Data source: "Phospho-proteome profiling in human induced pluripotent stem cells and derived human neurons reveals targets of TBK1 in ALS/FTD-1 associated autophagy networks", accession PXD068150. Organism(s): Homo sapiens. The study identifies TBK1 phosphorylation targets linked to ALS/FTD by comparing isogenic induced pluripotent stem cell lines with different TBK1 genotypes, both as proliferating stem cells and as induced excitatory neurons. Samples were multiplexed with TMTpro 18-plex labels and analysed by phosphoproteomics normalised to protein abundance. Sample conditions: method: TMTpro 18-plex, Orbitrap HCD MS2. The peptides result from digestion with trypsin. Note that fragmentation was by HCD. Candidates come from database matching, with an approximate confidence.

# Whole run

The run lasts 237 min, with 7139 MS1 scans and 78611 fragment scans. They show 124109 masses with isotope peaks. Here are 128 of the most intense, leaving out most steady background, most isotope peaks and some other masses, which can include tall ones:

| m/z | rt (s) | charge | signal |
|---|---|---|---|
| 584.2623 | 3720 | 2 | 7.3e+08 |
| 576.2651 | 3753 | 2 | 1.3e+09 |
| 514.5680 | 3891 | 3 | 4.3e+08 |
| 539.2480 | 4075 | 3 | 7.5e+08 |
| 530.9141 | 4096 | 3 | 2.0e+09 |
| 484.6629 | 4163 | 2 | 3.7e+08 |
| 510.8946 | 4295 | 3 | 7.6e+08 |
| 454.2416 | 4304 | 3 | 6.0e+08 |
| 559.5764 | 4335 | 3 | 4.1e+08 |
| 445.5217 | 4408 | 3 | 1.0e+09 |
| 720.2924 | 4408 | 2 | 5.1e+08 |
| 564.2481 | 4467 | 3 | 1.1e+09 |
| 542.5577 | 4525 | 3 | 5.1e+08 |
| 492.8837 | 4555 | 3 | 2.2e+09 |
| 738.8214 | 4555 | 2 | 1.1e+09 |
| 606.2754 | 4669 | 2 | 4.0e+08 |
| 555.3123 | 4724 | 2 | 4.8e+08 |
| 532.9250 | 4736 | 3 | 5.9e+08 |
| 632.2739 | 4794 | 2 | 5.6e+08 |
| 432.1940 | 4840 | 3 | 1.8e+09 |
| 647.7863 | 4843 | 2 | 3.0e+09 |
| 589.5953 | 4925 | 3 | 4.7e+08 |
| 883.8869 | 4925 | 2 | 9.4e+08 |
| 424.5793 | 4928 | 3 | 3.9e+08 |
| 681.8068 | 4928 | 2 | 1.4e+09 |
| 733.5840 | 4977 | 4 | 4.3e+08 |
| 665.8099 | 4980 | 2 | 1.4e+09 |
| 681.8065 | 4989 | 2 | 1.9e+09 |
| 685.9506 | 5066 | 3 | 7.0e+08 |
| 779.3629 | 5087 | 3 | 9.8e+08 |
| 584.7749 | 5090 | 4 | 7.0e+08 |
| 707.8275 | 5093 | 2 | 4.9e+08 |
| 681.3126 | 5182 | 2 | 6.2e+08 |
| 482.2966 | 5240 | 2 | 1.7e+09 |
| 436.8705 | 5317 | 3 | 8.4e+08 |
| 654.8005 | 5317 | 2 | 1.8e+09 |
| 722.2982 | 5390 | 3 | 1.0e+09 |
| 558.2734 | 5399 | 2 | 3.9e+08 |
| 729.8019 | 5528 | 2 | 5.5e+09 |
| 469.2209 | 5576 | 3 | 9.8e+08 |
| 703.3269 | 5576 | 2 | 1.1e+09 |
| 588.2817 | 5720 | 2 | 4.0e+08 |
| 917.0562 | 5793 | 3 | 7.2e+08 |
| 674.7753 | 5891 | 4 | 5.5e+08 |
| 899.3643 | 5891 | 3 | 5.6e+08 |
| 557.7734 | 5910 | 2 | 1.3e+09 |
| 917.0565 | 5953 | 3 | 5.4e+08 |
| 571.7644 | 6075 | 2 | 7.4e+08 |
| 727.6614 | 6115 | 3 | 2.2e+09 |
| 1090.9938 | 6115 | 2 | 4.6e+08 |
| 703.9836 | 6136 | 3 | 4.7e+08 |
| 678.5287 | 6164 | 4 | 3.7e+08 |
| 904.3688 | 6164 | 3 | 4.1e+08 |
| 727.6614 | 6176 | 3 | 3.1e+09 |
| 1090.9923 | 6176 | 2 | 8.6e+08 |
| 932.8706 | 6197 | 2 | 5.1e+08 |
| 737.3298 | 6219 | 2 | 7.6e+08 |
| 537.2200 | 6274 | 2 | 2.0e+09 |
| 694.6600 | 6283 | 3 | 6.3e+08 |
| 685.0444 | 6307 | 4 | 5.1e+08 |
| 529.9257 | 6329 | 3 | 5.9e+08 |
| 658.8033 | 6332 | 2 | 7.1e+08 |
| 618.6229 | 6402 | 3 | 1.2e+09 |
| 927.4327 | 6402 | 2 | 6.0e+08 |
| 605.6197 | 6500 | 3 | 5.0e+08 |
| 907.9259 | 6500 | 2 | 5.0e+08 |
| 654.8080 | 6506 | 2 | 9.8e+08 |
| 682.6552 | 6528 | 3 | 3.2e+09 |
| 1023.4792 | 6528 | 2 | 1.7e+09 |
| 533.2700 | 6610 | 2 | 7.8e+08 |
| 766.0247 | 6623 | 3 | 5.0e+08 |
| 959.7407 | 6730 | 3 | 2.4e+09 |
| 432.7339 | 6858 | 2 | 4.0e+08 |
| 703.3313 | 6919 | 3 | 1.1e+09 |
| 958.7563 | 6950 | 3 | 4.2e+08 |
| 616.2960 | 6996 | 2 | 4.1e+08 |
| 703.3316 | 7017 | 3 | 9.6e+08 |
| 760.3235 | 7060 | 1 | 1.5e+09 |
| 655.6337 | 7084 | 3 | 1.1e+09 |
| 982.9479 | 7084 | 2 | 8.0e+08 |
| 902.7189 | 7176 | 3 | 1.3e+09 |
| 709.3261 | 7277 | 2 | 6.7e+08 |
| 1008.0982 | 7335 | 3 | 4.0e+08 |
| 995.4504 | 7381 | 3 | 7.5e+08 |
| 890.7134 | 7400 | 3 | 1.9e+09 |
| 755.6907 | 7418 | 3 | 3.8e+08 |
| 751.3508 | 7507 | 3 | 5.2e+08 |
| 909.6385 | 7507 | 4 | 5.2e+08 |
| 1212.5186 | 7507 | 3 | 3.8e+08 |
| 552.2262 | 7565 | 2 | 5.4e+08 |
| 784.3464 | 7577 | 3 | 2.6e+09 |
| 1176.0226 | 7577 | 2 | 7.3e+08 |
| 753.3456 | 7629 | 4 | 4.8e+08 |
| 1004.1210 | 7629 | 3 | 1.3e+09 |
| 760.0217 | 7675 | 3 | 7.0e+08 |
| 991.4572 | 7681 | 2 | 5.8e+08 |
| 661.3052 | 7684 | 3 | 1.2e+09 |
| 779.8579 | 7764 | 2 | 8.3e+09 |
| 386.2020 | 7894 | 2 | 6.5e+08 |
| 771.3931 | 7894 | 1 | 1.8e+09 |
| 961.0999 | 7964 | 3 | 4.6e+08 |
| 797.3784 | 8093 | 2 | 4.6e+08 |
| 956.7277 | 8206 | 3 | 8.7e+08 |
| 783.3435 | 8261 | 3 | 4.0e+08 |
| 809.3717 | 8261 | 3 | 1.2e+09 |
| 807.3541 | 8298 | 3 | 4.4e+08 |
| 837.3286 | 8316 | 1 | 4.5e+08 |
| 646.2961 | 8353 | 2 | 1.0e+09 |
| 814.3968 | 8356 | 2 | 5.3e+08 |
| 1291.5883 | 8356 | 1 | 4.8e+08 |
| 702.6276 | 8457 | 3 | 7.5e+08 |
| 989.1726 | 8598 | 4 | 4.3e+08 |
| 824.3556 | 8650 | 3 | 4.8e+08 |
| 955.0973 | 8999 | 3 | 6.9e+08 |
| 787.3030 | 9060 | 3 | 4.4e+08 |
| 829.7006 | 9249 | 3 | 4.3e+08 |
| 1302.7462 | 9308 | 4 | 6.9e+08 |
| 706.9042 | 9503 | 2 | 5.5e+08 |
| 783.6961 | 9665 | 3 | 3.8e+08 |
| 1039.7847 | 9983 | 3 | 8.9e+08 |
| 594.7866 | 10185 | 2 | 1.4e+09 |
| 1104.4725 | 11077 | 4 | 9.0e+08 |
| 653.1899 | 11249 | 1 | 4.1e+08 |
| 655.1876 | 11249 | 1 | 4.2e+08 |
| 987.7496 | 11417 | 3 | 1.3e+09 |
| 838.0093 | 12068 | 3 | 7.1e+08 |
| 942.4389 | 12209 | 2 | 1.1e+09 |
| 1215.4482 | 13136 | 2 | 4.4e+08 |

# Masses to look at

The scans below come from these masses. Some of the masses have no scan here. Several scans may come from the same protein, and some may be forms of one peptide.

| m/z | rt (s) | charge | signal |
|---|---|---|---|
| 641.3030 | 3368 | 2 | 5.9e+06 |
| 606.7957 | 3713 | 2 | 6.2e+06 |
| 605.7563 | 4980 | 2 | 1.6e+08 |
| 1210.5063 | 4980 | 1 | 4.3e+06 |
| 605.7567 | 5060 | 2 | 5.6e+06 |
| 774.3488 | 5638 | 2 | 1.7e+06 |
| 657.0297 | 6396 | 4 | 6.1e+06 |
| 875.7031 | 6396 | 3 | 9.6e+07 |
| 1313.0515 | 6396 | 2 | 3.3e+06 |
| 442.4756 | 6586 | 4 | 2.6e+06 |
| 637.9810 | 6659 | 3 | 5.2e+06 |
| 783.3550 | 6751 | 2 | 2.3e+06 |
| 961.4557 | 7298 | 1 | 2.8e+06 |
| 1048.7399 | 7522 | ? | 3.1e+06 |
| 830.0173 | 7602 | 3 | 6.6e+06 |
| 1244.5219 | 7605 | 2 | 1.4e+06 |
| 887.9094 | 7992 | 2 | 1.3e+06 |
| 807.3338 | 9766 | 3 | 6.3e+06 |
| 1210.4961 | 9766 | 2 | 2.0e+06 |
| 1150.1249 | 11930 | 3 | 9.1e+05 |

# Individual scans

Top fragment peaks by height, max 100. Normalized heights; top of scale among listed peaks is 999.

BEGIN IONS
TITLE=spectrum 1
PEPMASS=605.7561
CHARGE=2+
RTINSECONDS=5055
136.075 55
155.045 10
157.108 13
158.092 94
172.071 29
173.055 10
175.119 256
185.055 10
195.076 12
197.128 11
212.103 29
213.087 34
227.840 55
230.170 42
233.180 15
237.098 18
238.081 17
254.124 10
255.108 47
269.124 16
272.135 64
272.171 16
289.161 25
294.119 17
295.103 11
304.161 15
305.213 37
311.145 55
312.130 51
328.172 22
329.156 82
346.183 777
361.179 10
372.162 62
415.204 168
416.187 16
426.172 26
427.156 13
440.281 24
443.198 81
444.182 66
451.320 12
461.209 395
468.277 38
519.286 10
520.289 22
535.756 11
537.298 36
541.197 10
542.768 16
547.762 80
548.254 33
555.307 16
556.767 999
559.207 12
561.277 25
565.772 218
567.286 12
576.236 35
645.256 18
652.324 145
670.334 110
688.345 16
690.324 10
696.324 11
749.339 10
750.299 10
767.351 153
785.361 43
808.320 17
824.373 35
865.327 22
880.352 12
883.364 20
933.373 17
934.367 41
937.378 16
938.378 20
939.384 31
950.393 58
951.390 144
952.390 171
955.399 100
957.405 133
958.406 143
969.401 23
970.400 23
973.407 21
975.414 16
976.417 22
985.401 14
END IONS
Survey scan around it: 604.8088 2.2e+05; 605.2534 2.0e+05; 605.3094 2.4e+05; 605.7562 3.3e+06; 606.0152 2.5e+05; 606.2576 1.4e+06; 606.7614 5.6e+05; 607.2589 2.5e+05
What each peak is: 175.119 y1 | 289.161 y2 | 346.183 y3 | 461.209 y4 | 576.236 y5 | 468.277 b1 | 750.299 b3 | 865.327 b4 | 157.108 y1-H2O | 158.092 y1-NH3 | 272.135 y2-NH3 | 328.172 y3-H2O | 329.156 y3-NH3 | 443.198 y4-H2O | 444.182 y4-NH3 | 559.207 y5-NH3 | 645.256 y6-H3PO4 | 537.298 b2-H3PO4 | 652.324 b3-H3PO4 | 767.351 b4-H3PO4 | 824.373 b5-H3PO4 | 440.281 a1 | 556.767 precursor-H3PO4 2+ | 172.071 internal GN | 173.055 internal DG | 136.075 imm(Y) | 305.213 whole tag
Peptide matches:
1. (tmtpro)-YS(ph)DDGNR - high, 99%
From: RAB11-binding protein RELCH (RELCH, Q9P260)

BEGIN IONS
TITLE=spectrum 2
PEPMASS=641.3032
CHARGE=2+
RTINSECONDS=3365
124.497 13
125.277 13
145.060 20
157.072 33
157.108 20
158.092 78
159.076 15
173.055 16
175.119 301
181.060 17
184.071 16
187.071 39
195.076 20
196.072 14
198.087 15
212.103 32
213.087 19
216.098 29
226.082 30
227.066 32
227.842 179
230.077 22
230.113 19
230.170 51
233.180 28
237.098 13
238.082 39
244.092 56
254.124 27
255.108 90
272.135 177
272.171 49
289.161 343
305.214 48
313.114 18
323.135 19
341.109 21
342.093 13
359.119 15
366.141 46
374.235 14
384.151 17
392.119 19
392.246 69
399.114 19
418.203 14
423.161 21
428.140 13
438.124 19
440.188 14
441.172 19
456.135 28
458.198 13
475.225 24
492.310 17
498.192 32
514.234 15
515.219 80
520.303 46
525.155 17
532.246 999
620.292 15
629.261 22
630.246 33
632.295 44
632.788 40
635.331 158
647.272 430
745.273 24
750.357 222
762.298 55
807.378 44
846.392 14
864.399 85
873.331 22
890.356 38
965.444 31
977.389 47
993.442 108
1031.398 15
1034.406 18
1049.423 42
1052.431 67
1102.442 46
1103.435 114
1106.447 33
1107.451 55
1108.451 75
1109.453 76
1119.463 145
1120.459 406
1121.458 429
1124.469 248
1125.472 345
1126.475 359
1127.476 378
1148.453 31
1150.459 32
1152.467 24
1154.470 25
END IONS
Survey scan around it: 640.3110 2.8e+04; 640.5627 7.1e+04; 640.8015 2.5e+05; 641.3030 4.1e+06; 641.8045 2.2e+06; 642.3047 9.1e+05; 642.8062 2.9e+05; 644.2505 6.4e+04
What each peak is: 175.119 y1 | 289.161 y2 | 418.203 y3 | 475.225 y4 | 532.246 y5 | 647.272 y6 | 762.298 y7 | 890.356 y8 | 392.246 b1 | 520.303 b2 | 635.331 b3 | 750.357 b4 | 807.378 b5 | 864.399 b6 | 993.442 b7 | 157.108 y1-H2O | 158.092 y1-NH3 | 272.135 y2-NH3 | 458.198 y4-NH3 | 514.234 y5-H2O | 515.219 y5-NH3 | 629.261 y6-H2O | 630.246 y6-NH3 | 745.273 y7-NH3 | 873.331 y8-NH3 | 846.392 b6-H2O | 492.310 a2 | 965.444 a7 | 632.295 precursor-H2O 2+ | 632.788 precursor-NH3 2+ | 145.060 internal DG-CO | 159.076 internal GE-CO | 173.055 internal DG | 187.071 internal GE | 216.098 internal QD-CO | 230.077 internal DGG | 244.092 internal QD | 359.119 internal QDD | 305.214 whole tag
Peptide matches:
1. (tmtpro)-SQDDGGENR - high, 99%
From: RNA-binding protein 10 (RBM10, P98175)

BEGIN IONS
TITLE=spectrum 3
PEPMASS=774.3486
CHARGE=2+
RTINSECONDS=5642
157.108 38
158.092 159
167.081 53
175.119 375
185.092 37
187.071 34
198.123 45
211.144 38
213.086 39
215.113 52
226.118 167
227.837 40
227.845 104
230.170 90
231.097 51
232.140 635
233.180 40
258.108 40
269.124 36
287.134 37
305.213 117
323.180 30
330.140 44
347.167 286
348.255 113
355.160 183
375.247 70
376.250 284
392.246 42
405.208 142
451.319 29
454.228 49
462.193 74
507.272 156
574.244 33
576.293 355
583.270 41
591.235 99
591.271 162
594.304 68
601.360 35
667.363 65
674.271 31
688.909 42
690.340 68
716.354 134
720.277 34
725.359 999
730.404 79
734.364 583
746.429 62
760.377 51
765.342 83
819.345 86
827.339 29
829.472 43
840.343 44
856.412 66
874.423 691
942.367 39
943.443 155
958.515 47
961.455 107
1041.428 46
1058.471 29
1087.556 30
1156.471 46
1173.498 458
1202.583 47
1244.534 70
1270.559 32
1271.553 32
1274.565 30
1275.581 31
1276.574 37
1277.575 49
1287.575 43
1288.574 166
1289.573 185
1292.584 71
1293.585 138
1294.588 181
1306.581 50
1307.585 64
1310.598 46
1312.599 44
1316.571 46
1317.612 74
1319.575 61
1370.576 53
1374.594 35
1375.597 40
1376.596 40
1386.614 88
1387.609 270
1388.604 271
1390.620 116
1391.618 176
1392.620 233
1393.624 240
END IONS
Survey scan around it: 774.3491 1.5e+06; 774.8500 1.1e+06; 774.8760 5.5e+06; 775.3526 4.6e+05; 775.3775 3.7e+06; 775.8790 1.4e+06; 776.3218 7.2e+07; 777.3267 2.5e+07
What each peak is: 175.119 y1 | 405.208 y3 | 591.271 y5 | 690.340 y6 | 874.423 y8 | 1041.428 y9 | 392.246 b1 | 507.272 b2 | 674.271 b3 | 1244.534 b9 | 157.108 y1-H2O | 158.092 y1-NH3 | 287.134 y2-NH3 | 574.244 y5-NH3 | 856.412 y8-H2O | 943.443 y9-H3PO4 | 1058.471 y10-H3PO4 | 576.293 b3-H3PO4 | 760.377 b5-H3PO4 | 840.343 b5-H2O | 725.359 precursor-H3PO4 2+ | 765.342 precursor-H2O 2+ | 305.213 whole tag
Peptide matches:
1. (tmtpro)-SDS(ph)PSVGETER - high, 99%
From: Poly(A) polymerase gamma (PAPOLG, Q9BWT3)
Looks chimeric with: (tmtpro)-APQEVEEDDGR (2+), giving 232.140 y2 | 347.167 y3 | 462.193 y4 | 591.235 y5 | 601.360 b3 | 720.277 y6 | 730.404 b4 | 819.345 y7 | 829.472 b5 | 958.515 b6 | 1087.556 b7 | 1173.498 y10 | 1202.583 b8 | 1317.612 b9

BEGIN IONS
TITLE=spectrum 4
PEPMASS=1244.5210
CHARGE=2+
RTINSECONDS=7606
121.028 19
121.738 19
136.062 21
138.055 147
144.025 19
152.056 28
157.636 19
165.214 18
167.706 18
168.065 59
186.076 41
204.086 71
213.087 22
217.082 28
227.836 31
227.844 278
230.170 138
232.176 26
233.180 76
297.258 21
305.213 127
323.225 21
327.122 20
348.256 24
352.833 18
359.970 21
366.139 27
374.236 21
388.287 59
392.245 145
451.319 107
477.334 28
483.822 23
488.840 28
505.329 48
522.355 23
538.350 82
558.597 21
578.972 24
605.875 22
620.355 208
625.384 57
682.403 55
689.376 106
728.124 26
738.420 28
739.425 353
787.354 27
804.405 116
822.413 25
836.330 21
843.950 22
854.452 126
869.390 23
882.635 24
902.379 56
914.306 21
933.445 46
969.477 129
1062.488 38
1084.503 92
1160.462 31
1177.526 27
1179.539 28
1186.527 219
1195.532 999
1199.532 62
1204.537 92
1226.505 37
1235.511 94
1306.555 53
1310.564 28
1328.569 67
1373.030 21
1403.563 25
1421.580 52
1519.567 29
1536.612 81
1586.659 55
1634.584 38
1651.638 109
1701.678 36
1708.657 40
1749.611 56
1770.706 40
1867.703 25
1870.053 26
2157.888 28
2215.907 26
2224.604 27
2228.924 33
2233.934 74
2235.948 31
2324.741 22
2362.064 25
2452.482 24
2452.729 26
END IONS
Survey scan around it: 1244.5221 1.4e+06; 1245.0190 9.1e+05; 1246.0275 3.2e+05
What each peak is: 451.319 y1 | 538.350 y2 | 625.384 y3 | 682.403 y4 | 739.425 y5 | 854.452 y6 | 969.477 y7 | 1084.503 y8 | 1199.532 y9 | 1328.569 y10 | 1586.659 y12 | 1701.678 y13 | 392.245 b1 | 505.329 b2 | 620.355 b3 | 787.354 b4 | 902.379 b5 | 1160.462 b7 | 1519.567 b10 | 1634.584 b11 | 1749.611 b12 | 1310.564 y10-H2O | 1770.706 y14-H3PO4 | 689.376 b4-H3PO4 | 804.405 b5-H3PO4 | 933.445 b6-H3PO4 | 1062.488 b7-H3PO4 | 1306.555 b9-H3PO4 | 1421.580 b10-H3PO4 | 1536.612 b11-H3PO4 | 1651.638 b12-H3PO4 | 1708.657 b13-H3PO4 | 477.334 a2 | 1195.532 precursor-H3PO4 2+ | 1235.511 precursor-H2O 2+ | 305.213 whole tag
Peptide matches:
1. (tmtpro)-SLDS(ph)DEEEDDDDGGSSK(tmtpro) - high, 99%
From: CD2 antigen cytoplasmic tail-binding protein 2 (CD2BP2, O95400)

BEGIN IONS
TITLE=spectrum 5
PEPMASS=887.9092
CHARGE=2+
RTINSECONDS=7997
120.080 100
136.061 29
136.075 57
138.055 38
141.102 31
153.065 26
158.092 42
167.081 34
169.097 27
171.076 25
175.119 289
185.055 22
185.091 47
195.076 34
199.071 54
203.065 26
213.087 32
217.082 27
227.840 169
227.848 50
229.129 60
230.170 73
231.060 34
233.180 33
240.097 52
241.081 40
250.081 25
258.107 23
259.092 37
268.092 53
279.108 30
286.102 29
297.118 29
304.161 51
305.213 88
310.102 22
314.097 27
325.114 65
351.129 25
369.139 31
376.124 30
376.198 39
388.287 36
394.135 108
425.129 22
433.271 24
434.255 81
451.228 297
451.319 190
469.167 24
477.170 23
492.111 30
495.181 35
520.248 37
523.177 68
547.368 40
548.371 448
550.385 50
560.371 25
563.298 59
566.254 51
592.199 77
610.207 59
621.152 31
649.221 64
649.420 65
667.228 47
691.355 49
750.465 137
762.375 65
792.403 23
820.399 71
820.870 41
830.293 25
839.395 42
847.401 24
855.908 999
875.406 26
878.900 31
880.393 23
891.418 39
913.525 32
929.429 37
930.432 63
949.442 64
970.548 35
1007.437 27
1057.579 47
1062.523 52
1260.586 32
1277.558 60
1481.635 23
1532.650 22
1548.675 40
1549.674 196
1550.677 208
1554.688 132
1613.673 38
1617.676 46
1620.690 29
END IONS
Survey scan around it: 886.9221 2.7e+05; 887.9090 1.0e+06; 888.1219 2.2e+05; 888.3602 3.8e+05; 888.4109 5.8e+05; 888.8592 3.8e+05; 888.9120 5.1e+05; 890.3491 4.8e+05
What each peak is: 175.119 y1 | 304.161 y2 | 451.228 y3 | 566.254 y4 | 434.255 b1 | 563.298 b2 | 691.355 b3 | 820.399 b4 | 949.442 b5 | 1062.523 b6 | 158.092 y1-NH3 | 762.375 y6-CH4SO | 891.418 y7-CH4SO | 1277.558 y10-CH4SO | 1260.586 b8-CH4SO | 792.403 a4 | 855.908 precursor-CH4SO 2+ | 878.900 precursor-H2O 2+ | 120.080 imm(F) | 305.213 whole tag
Peptide matches:
1. (tmtpro)-EEQEELM(ox)DFER - high, 99%
From: U4/U6.U5 tri-snRNP-associated protein 1 (SART1, O43290)

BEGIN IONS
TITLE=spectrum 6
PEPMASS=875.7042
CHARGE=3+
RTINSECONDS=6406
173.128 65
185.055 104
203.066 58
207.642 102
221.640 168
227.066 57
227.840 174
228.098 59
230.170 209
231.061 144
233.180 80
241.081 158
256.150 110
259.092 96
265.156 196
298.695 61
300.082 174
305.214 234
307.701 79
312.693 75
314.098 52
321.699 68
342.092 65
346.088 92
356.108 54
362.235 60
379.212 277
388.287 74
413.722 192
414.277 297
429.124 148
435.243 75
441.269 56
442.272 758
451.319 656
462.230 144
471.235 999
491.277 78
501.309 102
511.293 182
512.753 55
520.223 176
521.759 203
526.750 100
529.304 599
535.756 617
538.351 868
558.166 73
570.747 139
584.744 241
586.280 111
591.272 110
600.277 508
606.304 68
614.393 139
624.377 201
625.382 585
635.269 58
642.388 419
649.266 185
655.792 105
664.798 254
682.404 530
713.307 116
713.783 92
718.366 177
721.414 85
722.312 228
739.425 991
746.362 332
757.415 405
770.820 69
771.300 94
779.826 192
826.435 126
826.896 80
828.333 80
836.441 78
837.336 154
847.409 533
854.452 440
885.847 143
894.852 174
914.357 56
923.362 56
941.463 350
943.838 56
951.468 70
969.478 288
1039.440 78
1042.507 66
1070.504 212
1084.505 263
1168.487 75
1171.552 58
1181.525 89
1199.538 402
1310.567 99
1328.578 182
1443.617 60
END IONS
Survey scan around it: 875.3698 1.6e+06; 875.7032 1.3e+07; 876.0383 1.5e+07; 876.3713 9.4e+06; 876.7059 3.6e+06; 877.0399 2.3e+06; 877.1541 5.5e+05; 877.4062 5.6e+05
Compared with scan 4, the neutral mass is about 137.06 Da heavier. Shared peaks include scan 4's y3, y4, y5, y6, y7, y8, y9 and y10. Shifted by that mass: scan 4's b1 to 529.304 (b2 here), b2 to 642.388 (b3 here), b3 to 757.415 (b4 here), b5 to 1039.440 (b6 here).
What each peak is: 451.319 y1 | 538.351 y2 | 625.382 y3 | 682.404 y4 | 739.425 y5 | 854.452 y6 | 969.478 y7 | 1084.505 y8 | 1199.538 y9 | 1328.578 y10 | 442.272 b1 | 221.640 b1 2+ | 529.304 b2 | 265.156 b2 2+ | 642.388 b3 | 321.699 b3 2+ | 757.415 b4 | 379.212 b4 2+ | 1039.440 b6 | 520.223 b6 2+ | 1168.487 b7 | 584.744 b7 2+ | 649.266 b8 2+ | 713.783 b9 2+ | 771.300 b10 2+ | 943.838 b13 2+ | 721.414 y5-H2O | 836.441 y6-H2O | 951.468 y7-H2O | 1181.525 y9-H2O | 1310.567 y10-H2O | 655.792 y10-H2O 2+ | 511.293 b2-H2O | 256.150 b2-H2O 2+ | 624.377 b3-H2O | 312.693 b3-H2O 2+ | 826.435 b5-H3PO4 | 413.722 b5-H3PO4 2+ | 941.463 b6-H3PO4 | 471.235 b6-H3PO4 2+ | 1070.504 b7-H3PO4 | 535.756 b7-H3PO4 2+ | 1443.617 b10-H3PO4 | 722.312 b10-H3PO4 2+ | 779.826 b11-H3PO4 2+ | 837.336 b12-H3PO4 2+ | 894.852 b13-H3PO4 2+ | 923.362 b14-H3PO4 2+ | 414.277 a1 | 501.309 a2 | 614.393 a3 | 203.066 internal DD-CO | 231.061 internal DD | 241.081 internal EE-H2O | 259.092 internal EE | 346.088 internal DDD | 305.214 whole tag
Peptide matches:
1. (tmtpro)-HSLDS(ph)DEEEDDDDGGSSK(tmtpro) - high, 99%
From: CD2 antigen cytoplasmic tail-binding protein 2 (CD2BP2, O95400)

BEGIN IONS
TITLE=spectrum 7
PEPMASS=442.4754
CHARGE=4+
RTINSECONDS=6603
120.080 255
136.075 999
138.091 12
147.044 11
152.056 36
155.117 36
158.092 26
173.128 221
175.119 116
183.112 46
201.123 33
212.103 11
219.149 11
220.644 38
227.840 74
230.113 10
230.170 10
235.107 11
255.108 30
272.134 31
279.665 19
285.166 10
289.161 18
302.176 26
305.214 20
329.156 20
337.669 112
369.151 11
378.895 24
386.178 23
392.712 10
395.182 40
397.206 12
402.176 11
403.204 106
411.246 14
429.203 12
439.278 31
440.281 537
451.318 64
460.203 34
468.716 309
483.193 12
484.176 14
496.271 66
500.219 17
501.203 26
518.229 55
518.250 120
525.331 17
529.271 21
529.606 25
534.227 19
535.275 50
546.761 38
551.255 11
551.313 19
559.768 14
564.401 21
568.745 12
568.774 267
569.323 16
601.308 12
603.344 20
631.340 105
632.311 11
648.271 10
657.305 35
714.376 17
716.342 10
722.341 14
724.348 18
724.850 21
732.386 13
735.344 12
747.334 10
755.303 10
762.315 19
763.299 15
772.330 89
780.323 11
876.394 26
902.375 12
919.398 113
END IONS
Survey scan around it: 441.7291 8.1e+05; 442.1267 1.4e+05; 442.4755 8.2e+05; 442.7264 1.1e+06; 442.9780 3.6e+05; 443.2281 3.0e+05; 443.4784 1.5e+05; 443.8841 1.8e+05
What each peak is: 175.119 y1 | 289.161 y2 | 403.204 y3 | 518.229 y4 | 337.669 y5 2+ | 395.182 y6 2+ | 468.716 y7 2+ | 518.250 y8 2+ | 568.774 y9 2+ | 631.340 b2 | 732.386 b3 | 158.092 y1-NH3 | 272.134 y2-NH3 | 386.178 y3-NH3 | 500.219 y4-H2O | 501.203 y4-NH3 | 657.305 y5-NH3 | 329.156 y5-NH3 2+ | 772.330 y6-NH3 | 919.398 y7-NH3 | 460.203 y7-NH3 2+ | 559.768 y9-H2O 2+ | 714.376 b3-H2O | 440.281 a1 | 603.344 a2 | 173.128 internal TV-CO | 183.112 internal TV-H2O | 201.123 internal TV | 534.227 internal FDRD | 120.080 imm(F) | 136.075 imm(Y) | 305.214 whole tag
Peptide matches:
1. (tmtpro)-YYTVFDRDNNR - high, 99%
From: Cathepsin D (CTSD, P07339)

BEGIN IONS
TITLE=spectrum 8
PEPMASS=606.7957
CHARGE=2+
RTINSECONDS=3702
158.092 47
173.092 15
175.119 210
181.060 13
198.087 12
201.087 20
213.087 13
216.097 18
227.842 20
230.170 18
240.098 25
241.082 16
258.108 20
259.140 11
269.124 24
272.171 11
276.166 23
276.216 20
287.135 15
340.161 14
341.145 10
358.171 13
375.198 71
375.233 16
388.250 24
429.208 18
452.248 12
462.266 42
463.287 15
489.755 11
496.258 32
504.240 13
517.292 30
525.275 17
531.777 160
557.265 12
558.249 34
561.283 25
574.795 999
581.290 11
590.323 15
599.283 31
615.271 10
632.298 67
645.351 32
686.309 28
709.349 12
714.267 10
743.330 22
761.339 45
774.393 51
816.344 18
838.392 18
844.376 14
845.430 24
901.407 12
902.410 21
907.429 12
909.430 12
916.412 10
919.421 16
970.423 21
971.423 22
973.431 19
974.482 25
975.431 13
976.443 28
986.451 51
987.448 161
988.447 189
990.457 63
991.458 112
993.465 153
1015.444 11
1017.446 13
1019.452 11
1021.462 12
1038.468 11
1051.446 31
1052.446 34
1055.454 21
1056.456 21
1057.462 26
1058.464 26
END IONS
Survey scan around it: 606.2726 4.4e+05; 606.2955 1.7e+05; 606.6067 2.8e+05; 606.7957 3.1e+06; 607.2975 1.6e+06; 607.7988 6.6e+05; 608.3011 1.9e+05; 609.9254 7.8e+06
What each peak is: 175.119 y1 | 375.198 y3 | 504.240 y4 | 632.298 y5 | 761.339 y6 | 452.248 b1 | 581.290 b2 | 709.349 b3 | 838.392 b4 | 909.430 b5 | 1038.468 b6 | 158.092 y1-NH3 | 287.135 y2-NH3 | 358.171 y3-NH3 | 615.271 y5-NH3 | 743.330 y6-H2O | 517.292 b2-CH4SO | 645.351 b3-CH4SO | 774.393 b4-CH4SO | 845.430 b5-CH4SO | 574.795 precursor-CH4SO 2+
Peptide matches:
1. (tmtpro)-M(ox)EQEAER - high, 99%
From: RNA-binding protein 25 (RBM25, P49756)

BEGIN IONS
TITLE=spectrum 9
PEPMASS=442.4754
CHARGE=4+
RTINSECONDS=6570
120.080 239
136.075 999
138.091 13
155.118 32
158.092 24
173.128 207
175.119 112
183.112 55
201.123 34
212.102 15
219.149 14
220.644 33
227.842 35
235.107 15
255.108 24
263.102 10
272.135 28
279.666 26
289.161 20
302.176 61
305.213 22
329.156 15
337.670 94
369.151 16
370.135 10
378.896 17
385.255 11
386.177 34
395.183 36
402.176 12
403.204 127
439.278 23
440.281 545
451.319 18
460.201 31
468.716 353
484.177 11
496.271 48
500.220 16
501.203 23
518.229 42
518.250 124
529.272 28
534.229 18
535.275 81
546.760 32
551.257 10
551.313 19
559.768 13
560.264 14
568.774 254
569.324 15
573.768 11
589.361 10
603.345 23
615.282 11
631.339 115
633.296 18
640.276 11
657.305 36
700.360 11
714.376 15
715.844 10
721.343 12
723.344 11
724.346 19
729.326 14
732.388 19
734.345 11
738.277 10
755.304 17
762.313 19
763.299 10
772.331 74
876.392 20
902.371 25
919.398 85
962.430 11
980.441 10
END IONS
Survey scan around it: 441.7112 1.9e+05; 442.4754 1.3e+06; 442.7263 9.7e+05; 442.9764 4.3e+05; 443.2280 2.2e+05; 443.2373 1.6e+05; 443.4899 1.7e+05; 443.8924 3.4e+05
The same precursor as scan 7. Recurring here: scan 7's y2, y3, y4, y5 2+, y6 2+, y7 2+, y8 2+ and y9 2+.
What each peak is: 175.119 y1 | 289.161 y2 | 403.204 y3 | 518.229 y4 | 337.670 y5 2+ | 395.183 y6 2+ | 468.716 y7 2+ | 518.250 y8 2+ | 568.774 y9 2+ | 631.339 b2 | 732.388 b3 | 158.092 y1-NH3 | 272.135 y2-NH3 | 386.177 y3-NH3 | 500.220 y4-H2O | 501.203 y4-NH3 | 657.305 y5-NH3 | 329.156 y5-NH3 2+ | 772.331 y6-NH3 | 919.398 y7-NH3 | 460.201 y7-NH3 2+ | 559.768 y9-H2O 2+ | 560.264 y9-NH3 2+ | 714.376 b3-H2O | 440.281 a1 | 603.345 a2 | 173.128 internal TV-CO | 183.112 internal TV-H2O | 201.123 internal TV | 235.107 internal FD-CO | 263.102 internal FD | 534.229 internal FDRD | 120.080 imm(F) | 136.075 imm(Y) | 305.213 whole tag
Peptide matches:
1. (tmtpro)-YYTVFDRDNNR - high, 99%
From: Cathepsin D (CTSD, P07339)

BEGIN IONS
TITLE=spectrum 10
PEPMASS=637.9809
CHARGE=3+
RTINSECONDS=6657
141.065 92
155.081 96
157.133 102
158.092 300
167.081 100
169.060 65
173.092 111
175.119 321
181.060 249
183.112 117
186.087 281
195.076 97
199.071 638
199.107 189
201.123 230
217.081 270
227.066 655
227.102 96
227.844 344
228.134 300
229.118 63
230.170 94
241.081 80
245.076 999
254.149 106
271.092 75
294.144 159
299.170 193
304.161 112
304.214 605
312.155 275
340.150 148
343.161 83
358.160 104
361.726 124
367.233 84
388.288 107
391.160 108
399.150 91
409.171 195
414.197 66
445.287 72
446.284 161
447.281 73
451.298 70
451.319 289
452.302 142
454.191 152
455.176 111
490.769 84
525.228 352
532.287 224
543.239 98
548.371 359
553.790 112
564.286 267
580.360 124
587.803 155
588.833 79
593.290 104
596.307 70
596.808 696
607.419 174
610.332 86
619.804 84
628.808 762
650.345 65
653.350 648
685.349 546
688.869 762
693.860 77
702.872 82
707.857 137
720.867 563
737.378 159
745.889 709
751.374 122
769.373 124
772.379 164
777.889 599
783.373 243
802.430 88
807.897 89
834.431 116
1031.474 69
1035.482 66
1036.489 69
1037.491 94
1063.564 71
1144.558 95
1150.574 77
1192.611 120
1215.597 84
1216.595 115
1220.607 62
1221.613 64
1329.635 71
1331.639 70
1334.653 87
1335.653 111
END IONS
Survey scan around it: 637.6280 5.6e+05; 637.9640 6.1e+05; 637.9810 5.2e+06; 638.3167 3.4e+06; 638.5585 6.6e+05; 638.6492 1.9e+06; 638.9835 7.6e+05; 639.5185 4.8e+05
What each peak is: 175.119 y1 | 607.419 y2 | 304.214 y2 2+ | 361.726 y3 2+ | 490.769 y5 2+ | 564.286 y6 2+ | 628.808 y7 2+ | 685.349 y8 2+ | 720.867 y9 2+ | 777.889 y10 2+ | 834.431 y11 2+ | 245.076 b2 | 358.160 b3 | 543.239 b5 | 158.092 y1-NH3 | 1063.564 y6-CH4SO | 532.287 y6-CH4SO 2+ | 1192.611 y7-CH4SO | 596.808 y7-CH4SO 2+ | 619.804 y7-H2O 2+ | 653.350 y8-CH4SO 2+ | 688.869 y9-CH4SO 2+ | 745.889 y10-CH4SO 2+ | 769.373 y10-NH3 2+ | 802.430 y11-CH4SO 2+ | 227.066 b2-H2O | 340.150 b3-H2O | 454.191 b4-H2O | 455.176 b4-NH3 | 525.228 b5-H2O | 217.081 a2 | 299.170 internal INA | 343.161 internal DIN | 414.197 internal DINA
Peptide matches:
1. EDINAIEM(ox)EEDK(tmtpro)R - high, 99%
From: RNA-binding protein 25 (RBM25, P49756)

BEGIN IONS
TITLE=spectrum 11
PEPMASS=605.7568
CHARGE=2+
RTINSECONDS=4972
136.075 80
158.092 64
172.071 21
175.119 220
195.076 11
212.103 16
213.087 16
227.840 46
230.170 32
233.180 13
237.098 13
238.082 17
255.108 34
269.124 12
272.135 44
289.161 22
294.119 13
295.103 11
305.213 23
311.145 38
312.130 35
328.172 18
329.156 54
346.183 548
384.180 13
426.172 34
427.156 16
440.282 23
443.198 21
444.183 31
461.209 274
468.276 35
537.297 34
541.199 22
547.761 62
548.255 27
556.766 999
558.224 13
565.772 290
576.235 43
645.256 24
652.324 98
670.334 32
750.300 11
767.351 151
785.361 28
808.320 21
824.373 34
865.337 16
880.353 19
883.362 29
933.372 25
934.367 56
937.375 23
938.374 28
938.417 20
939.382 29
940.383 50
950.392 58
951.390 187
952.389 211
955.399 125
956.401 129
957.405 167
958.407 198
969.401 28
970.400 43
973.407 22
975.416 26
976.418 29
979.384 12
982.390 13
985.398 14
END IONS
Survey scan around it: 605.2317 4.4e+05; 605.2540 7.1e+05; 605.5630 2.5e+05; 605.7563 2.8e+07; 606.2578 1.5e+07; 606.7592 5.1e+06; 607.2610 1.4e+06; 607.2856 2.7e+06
The same precursor as scan 1. Recurring here: that scan's b1, b3, y1, y2, y3, y4 and y5.
What each peak is: 175.119 y1 | 289.161 y2 | 346.183 y3 | 461.209 y4 | 576.235 y5 | 468.276 b1 | 750.300 b3 | 158.092 y1-NH3 | 272.135 y2-NH3 | 328.172 y3-H2O | 329.156 y3-NH3 | 443.198 y4-H2O | 444.183 y4-NH3 | 558.224 y5-H2O | 645.256 y6-H3PO4 | 537.297 b2-H3PO4 | 652.324 b3-H3PO4 | 767.351 b4-H3PO4 | 824.373 b5-H3PO4 | 938.417 b6-H3PO4 | 440.282 a1 | 556.766 precursor-H3PO4 2+ | 172.071 internal GN | 136.075 imm(Y) | 305.213 whole tag
Peptide matches:
1. (tmtpro)-YS(ph)DDGNR - high, 99%
From: RAB11-binding protein RELCH (RELCH, Q9P260)

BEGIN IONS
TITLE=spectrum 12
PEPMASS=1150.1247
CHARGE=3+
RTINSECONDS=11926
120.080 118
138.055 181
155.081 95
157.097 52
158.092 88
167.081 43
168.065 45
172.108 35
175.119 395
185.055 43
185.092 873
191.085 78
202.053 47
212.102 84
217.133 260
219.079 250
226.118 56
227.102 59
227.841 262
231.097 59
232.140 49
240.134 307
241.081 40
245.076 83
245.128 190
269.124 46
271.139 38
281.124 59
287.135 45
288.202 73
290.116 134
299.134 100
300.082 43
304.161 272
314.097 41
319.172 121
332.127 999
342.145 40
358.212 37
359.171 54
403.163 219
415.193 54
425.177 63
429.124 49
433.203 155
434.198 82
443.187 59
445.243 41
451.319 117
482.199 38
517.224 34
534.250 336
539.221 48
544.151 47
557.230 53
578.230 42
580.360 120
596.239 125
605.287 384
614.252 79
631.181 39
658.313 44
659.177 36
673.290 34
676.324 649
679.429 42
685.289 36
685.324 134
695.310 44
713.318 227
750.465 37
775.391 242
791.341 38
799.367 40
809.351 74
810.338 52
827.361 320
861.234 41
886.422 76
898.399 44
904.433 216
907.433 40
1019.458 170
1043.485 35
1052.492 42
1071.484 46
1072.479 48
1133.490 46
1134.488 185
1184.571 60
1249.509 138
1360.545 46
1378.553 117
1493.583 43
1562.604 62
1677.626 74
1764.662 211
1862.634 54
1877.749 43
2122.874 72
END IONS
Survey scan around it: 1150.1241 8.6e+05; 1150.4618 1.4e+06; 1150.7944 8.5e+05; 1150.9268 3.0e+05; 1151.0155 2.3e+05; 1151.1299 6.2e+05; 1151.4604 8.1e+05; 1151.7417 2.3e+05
What each peak is: 175.119 y1 | 304.161 y2 | 433.203 y3 | 534.250 y4 | 605.287 y5 | 676.324 y6 | 775.391 y7 | 904.433 y8 | 1019.458 y9 | 1134.488 y10 | 1249.509 y11 | 1378.553 y12 | 1493.583 y13 | 1862.634 y16 | 185.092 b2 | 332.127 b3 | 403.163 b4 | 614.252 b7 | 158.092 y1-NH3 | 287.135 y2-NH3 | 415.193 y3-H2O | 517.224 y4-NH3 | 658.313 y6-H2O | 886.422 y8-H2O | 1360.545 y12-H2O | 1562.604 y14-H3PO4 | 1677.626 y15-H3PO4 | 1764.662 y16-H3PO4 | 1877.749 y17-H3PO4 | 167.081 b2-H2O | 539.221 b6-H2O | 157.097 a2 | 155.081 internal PG | 191.085 internal AM(ox)-CO | 212.102 internal NP | 217.133 internal PF-CO | 219.079 internal AM(ox) | 226.118 internal APG | 231.097 internal TE | 245.076 internal DE | 245.128 internal PF | 271.139 internal GVN | 290.116 internal AM(ox)A | 299.134 internal PGGS | 358.212 internal PFL | 359.171 internal NPF | 443.187 internal PGGSGS | 445.243 internal PFLS | 120.080 imm(F)
Peptide matches:
1. (ac)-AAM(ox)APGGSGSGGGVNPFLSDS(ph)DEDDDEVAATEER - fairly high, 95%
From: RAB11-binding protein RELCH (RELCH, Q9P260)

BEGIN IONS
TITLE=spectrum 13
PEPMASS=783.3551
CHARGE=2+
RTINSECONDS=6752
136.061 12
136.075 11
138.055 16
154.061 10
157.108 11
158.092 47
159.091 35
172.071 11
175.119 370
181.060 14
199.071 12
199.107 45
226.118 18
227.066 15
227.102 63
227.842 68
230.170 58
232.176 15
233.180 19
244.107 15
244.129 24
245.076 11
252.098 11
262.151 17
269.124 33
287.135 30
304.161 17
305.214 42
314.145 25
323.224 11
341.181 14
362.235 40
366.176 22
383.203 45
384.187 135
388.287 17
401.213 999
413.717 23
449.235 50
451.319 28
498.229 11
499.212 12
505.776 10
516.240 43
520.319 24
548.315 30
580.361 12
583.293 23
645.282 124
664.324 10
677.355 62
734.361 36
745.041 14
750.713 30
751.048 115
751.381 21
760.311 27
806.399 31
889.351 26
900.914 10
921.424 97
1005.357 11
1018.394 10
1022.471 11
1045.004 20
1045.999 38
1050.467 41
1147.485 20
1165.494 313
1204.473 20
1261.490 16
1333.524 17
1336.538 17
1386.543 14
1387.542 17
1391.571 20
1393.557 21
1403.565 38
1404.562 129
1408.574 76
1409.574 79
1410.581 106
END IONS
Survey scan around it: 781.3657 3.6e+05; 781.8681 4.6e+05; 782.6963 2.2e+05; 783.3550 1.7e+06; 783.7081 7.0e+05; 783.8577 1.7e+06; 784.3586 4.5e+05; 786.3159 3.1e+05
What each peak is: 175.119 y1 | 304.161 y2 | 401.213 y3 | 516.240 y4 | 645.282 y5 | 760.311 y6 | 889.351 y7 | 1018.394 y8 | 1204.473 y9 | 362.235 b1 | 548.315 b2 | 677.355 b3 | 806.399 b4 | 921.424 b5 | 1050.467 b6 | 1165.494 b7 | 157.108 y1-H2O | 158.092 y1-NH3 | 287.135 y2-NH3 | 383.203 y3-H2O | 384.187 y3-NH3 | 498.229 y4-H2O | 499.212 y4-NH3 | 1147.485 b7-H2O | 520.319 a2 | 1022.471 a6 | 199.107 internal PE-CO | 227.066 internal ED-H2O | 227.102 internal PE | 245.076 internal ED | 159.091 imm(W) | 305.214 whole tag
Peptide matches:
1. (tmtpro)-GWEEDEDPER - high, 99%
From: U4/U6.U5 tri-snRNP-associated protein 1 (SART1, O43290)

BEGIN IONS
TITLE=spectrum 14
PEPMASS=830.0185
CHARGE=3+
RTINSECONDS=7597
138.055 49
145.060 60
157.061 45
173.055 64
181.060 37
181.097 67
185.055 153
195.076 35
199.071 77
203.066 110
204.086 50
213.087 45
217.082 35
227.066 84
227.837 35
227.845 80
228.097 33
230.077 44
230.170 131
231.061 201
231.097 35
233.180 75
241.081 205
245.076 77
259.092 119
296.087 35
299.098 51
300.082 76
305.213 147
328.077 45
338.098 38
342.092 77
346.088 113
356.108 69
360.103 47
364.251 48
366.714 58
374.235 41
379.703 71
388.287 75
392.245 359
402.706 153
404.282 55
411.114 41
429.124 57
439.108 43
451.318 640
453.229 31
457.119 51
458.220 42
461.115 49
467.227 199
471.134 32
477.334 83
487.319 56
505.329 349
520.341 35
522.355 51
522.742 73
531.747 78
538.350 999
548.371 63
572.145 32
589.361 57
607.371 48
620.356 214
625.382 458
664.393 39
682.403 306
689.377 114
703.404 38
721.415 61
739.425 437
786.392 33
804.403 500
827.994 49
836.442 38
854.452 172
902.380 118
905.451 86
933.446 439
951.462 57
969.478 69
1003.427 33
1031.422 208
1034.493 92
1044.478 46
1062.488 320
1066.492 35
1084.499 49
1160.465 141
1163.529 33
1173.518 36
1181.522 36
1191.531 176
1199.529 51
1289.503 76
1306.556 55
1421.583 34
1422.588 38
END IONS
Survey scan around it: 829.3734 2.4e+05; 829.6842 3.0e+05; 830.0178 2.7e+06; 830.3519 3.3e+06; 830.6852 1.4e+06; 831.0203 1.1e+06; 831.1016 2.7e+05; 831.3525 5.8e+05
The same neutral mass as scan 4, in a different charge state and at about the same time. Shared peaks include that scan's y2, y3, y4, y5, y6, y7, y8 and y9.
What each peak is: 451.318 y1 | 538.350 y2 | 625.382 y3 | 682.403 y4 | 739.425 y5 | 854.452 y6 | 969.478 y7 | 1084.499 y8 | 1199.529 y9 | 392.245 b1 | 505.329 b2 | 620.356 b3 | 902.380 b5 | 1031.422 b6 | 1160.465 b7 | 1289.503 b8 | 520.341 y2-H2O | 607.371 y3-H2O | 664.393 y4-H2O | 721.415 y5-H2O | 836.442 y6-H2O | 951.462 y7-H2O | 1066.492 y8-H2O | 1181.522 y9-H2O | 487.319 b2-H2O | 689.377 b4-H3PO4 | 804.403 b5-H3PO4 | 933.446 b6-H3PO4 | 1062.488 b7-H3PO4 | 1191.531 b8-H3PO4 | 1306.556 b9-H3PO4 | 1421.583 b10-H3PO4 | 364.251 a1 | 477.334 a2 | 1003.427 a6 | 145.060 internal GS | 173.055 internal DG | 203.066 internal DD-CO | 217.082 internal DE-CO | 227.066 internal DE-H2O | 230.077 internal DGG | 231.061 internal DD | 231.097 internal EE-CO | 241.081 internal EE-H2O | 245.076 internal DE | 259.092 internal EE | 342.092 internal EDD-H2O | 346.088 internal DDD | 360.103 internal EDD | 461.115 internal DDDD | 305.213 whole tag | 1422.588 b10-H3PO4 iso1
Peptide matches:
1. (tmtpro)-SLDS(ph)DEEEDDDDGGSSK(tmtpro) - high, 99%
From: CD2 antigen cytoplasmic tail-binding protein 2 (CD2BP2, O95400)

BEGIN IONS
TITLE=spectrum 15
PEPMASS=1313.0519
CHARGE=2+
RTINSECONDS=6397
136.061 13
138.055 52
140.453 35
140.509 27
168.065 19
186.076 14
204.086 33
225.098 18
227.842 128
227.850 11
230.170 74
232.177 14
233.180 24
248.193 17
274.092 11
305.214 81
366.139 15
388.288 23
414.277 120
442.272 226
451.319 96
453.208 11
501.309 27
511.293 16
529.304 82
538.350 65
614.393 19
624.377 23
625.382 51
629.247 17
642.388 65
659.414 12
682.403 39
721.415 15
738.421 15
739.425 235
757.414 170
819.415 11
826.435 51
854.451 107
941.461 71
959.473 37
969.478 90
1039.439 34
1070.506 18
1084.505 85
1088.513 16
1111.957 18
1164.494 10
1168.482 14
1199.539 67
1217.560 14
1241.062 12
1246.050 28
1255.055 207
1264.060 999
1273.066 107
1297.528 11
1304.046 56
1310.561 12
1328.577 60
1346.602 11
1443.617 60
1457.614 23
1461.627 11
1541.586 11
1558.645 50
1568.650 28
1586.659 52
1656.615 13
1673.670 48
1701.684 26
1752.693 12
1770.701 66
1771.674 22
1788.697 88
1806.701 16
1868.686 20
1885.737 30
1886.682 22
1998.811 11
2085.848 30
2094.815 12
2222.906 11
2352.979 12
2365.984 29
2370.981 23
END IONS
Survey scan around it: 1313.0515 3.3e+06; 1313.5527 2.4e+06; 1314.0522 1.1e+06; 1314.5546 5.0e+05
The same neutral mass as scan 6, in a different charge state and at about the same time. Recurring here: that scan's y3, y4, y5, y6, y7, y8, y9 and y10.
What each peak is: 451.319 y1 | 538.350 y2 | 625.382 y3 | 682.403 y4 | 739.425 y5 | 854.451 y6 | 969.478 y7 | 1084.505 y8 | 1199.539 y9 | 1328.577 y10 | 1457.614 y11 | 1586.659 y12 | 1701.684 y13 | 1868.686 y14 | 442.272 b1 | 529.304 b2 | 642.388 b3 | 757.414 b4 | 1039.439 b6 | 1168.482 b7 | 1297.528 b8 | 1541.586 b10 | 1656.615 b11 | 1886.682 b13 | 721.415 y5-H2O | 1310.561 y10-H2O | 1568.650 y12-H2O | 1770.701 y14-H3PO4 | 1885.737 y15-H3PO4 | 1998.811 y16-H3PO4 | 2085.848 y17-H3PO4 | 511.293 b2-H2O | 624.377 b3-H2O | 826.435 b5-H3PO4 | 941.461 b6-H3PO4 | 1070.506 b7-H3PO4 | 1443.617 b10-H3PO4 | 1558.645 b11-H3PO4 | 1673.670 b12-H3PO4 | 1788.697 b13-H3PO4 | 414.277 a1 | 501.309 a2 | 614.393 a3 | 1264.060 precursor-H3PO4 2+ | 1304.046 precursor-H2O 2+ | 305.214 whole tag
Peptide matches:
1. (tmtpro)-HSLDS(ph)DEEEDDDDGGSSK(tmtpro) - high, 99%
From: CD2 antigen cytoplasmic tail-binding protein 2 (CD2BP2, O95400)

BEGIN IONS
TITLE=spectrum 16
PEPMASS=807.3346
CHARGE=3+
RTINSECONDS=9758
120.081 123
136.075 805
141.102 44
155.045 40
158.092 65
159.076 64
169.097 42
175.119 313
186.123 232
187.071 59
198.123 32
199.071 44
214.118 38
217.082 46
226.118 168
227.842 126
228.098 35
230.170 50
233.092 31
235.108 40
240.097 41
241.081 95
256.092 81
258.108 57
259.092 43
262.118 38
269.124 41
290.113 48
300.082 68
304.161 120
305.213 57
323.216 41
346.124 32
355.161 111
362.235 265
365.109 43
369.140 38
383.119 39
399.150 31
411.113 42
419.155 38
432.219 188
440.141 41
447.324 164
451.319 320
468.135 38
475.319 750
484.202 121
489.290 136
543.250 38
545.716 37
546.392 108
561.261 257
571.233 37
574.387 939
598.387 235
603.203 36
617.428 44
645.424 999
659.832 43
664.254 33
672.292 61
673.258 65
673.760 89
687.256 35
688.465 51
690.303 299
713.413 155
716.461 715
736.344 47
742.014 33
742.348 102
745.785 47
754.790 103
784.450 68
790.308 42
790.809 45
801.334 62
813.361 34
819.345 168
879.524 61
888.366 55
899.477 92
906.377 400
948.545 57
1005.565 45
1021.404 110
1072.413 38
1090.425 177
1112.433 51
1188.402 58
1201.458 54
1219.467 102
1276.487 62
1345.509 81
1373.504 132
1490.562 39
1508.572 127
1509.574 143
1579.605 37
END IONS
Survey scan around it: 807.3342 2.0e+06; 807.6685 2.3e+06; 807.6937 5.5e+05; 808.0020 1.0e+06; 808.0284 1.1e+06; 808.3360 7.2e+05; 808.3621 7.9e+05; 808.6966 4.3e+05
What each peak is: 175.119 y1 | 304.161 y2 | 432.219 y3 | 561.261 y4 | 690.303 y5 | 819.345 y6 | 906.377 y7 | 1021.404 y8 | 1188.402 y9 | 362.235 b1 | 475.319 b2 | 574.387 b3 | 645.424 b4 | 716.461 b5 | 879.524 b6 | 158.092 y1-NH3 | 543.250 y4-H2O | 672.292 y5-H2O | 888.366 y7-H2O | 1090.425 y9-H3PO4 | 545.716 y9-H3PO4 2+ | 1219.467 y10-H3PO4 | 1276.487 y11-H3PO4 | 948.545 b7-H3PO4 | 1005.565 b8-H3PO4 | 447.324 a2 | 546.392 a3 | 617.428 a4 | 688.465 a5 | 801.334 precursor-H2O 3+ | 159.076 internal GE-CO | 187.071 internal GE | 199.071 internal SE-H2O | 217.082 internal SE | 235.108 internal AY | 240.097 internal EQ-H2O | 241.081 internal EE-H2O | 258.108 internal EQ | 259.092 internal EE | 346.124 internal SEE | 136.075 imm(Y) | 305.213 whole tag
Peptide matches:
1. (tmtpro)-GLVAAYS(ph)GES(ph)DSEEEQER - high, 99%
From: RNA-binding protein 10 (RBM10, P98175)

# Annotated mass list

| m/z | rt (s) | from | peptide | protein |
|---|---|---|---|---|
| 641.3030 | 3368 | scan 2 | (tmtpro)-SQDDGGENR | RBM10 |
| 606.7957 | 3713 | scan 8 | (tmtpro)-M(ox)EQEAER | RBM25 |
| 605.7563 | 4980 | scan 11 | (tmtpro)-YS(ph)DDGNR | RELCH |
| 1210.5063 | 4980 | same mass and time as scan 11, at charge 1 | (tmtpro)-YS(ph)DDGNR | RELCH |
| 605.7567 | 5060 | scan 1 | (tmtpro)-YS(ph)DDGNR | RELCH |
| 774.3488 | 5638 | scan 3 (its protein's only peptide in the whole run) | (tmtpro)-SDS(ph)PSVGETER | PAPOLG (rests on one peptide) |
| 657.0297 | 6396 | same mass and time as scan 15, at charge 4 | (tmtpro)-HSLDS(ph)DEEEDDDDGGSSK(tmtpro) | CD2BP2 |
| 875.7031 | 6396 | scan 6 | (tmtpro)-HSLDS(ph)DEEEDDDDGGSSK(tmtpro) | CD2BP2 |
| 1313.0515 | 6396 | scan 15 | (tmtpro)-HSLDS(ph)DEEEDDDDGGSSK(tmtpro) | CD2BP2 |
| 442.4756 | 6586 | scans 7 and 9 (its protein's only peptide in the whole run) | (tmtpro)-YYTVFDRDNNR | CTSD (rests on one peptide) |
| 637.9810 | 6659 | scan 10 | EDINAIEM(ox)EEDK(tmtpro)R | RBM25 |
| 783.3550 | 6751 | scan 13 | (tmtpro)-GWEEDEDPER | SART1 |
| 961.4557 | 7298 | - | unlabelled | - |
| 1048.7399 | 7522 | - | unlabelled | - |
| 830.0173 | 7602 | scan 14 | (tmtpro)-SLDS(ph)DEEEDDDDGGSSK(tmtpro) | CD2BP2 |
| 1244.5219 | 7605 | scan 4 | (tmtpro)-SLDS(ph)DEEEDDDDGGSSK(tmtpro) | CD2BP2 |
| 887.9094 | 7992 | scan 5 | (tmtpro)-EEQEELM(ox)DFER | SART1 |
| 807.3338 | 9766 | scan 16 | (tmtpro)-GLVAAYS(ph)GES(ph)DSEEEQER | RBM10 |
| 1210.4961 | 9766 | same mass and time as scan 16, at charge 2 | (tmtpro)-GLVAAYS(ph)GES(ph)DSEEEQER | RBM10 |
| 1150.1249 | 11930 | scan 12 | (ac)-AAM(ox)APGGSGSGGGVNPFLSDS(ph)DEDDDEVAATEER | RELCH |

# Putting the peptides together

- Scans 1, 11 and 12: 2 peptides of RAB11-binding protein RELCH (RELCH, Q9P260). These scans cover residues 2-35 and 192-198 of its 1216 residues.
- Scans 2 and 16: 2 peptides of RNA-binding protein 10 (RBM10, P98175). These scans cover residues 22-30 and 727-744 of its 930 residues.
- Scans 4, 6, 14 and 15: 2 peptides of CD2 antigen cytoplasmic tail-binding protein 2 (CD2BP2, O95400). These scans cover residues 45-62 of its 341 residues.
- Scans 5 and 13: 2 peptides of U4/U6.U5 tri-snRNP-associated protein 1 (SART1, O43290). These scans cover residues 538-547 and 576-586 of its 800 residues.
- Scans 8 and 10: 2 peptides of RNA-binding protein 25 (RBM25, P49756). These scans cover residues 262-274 and 565-571 of its 843 residues.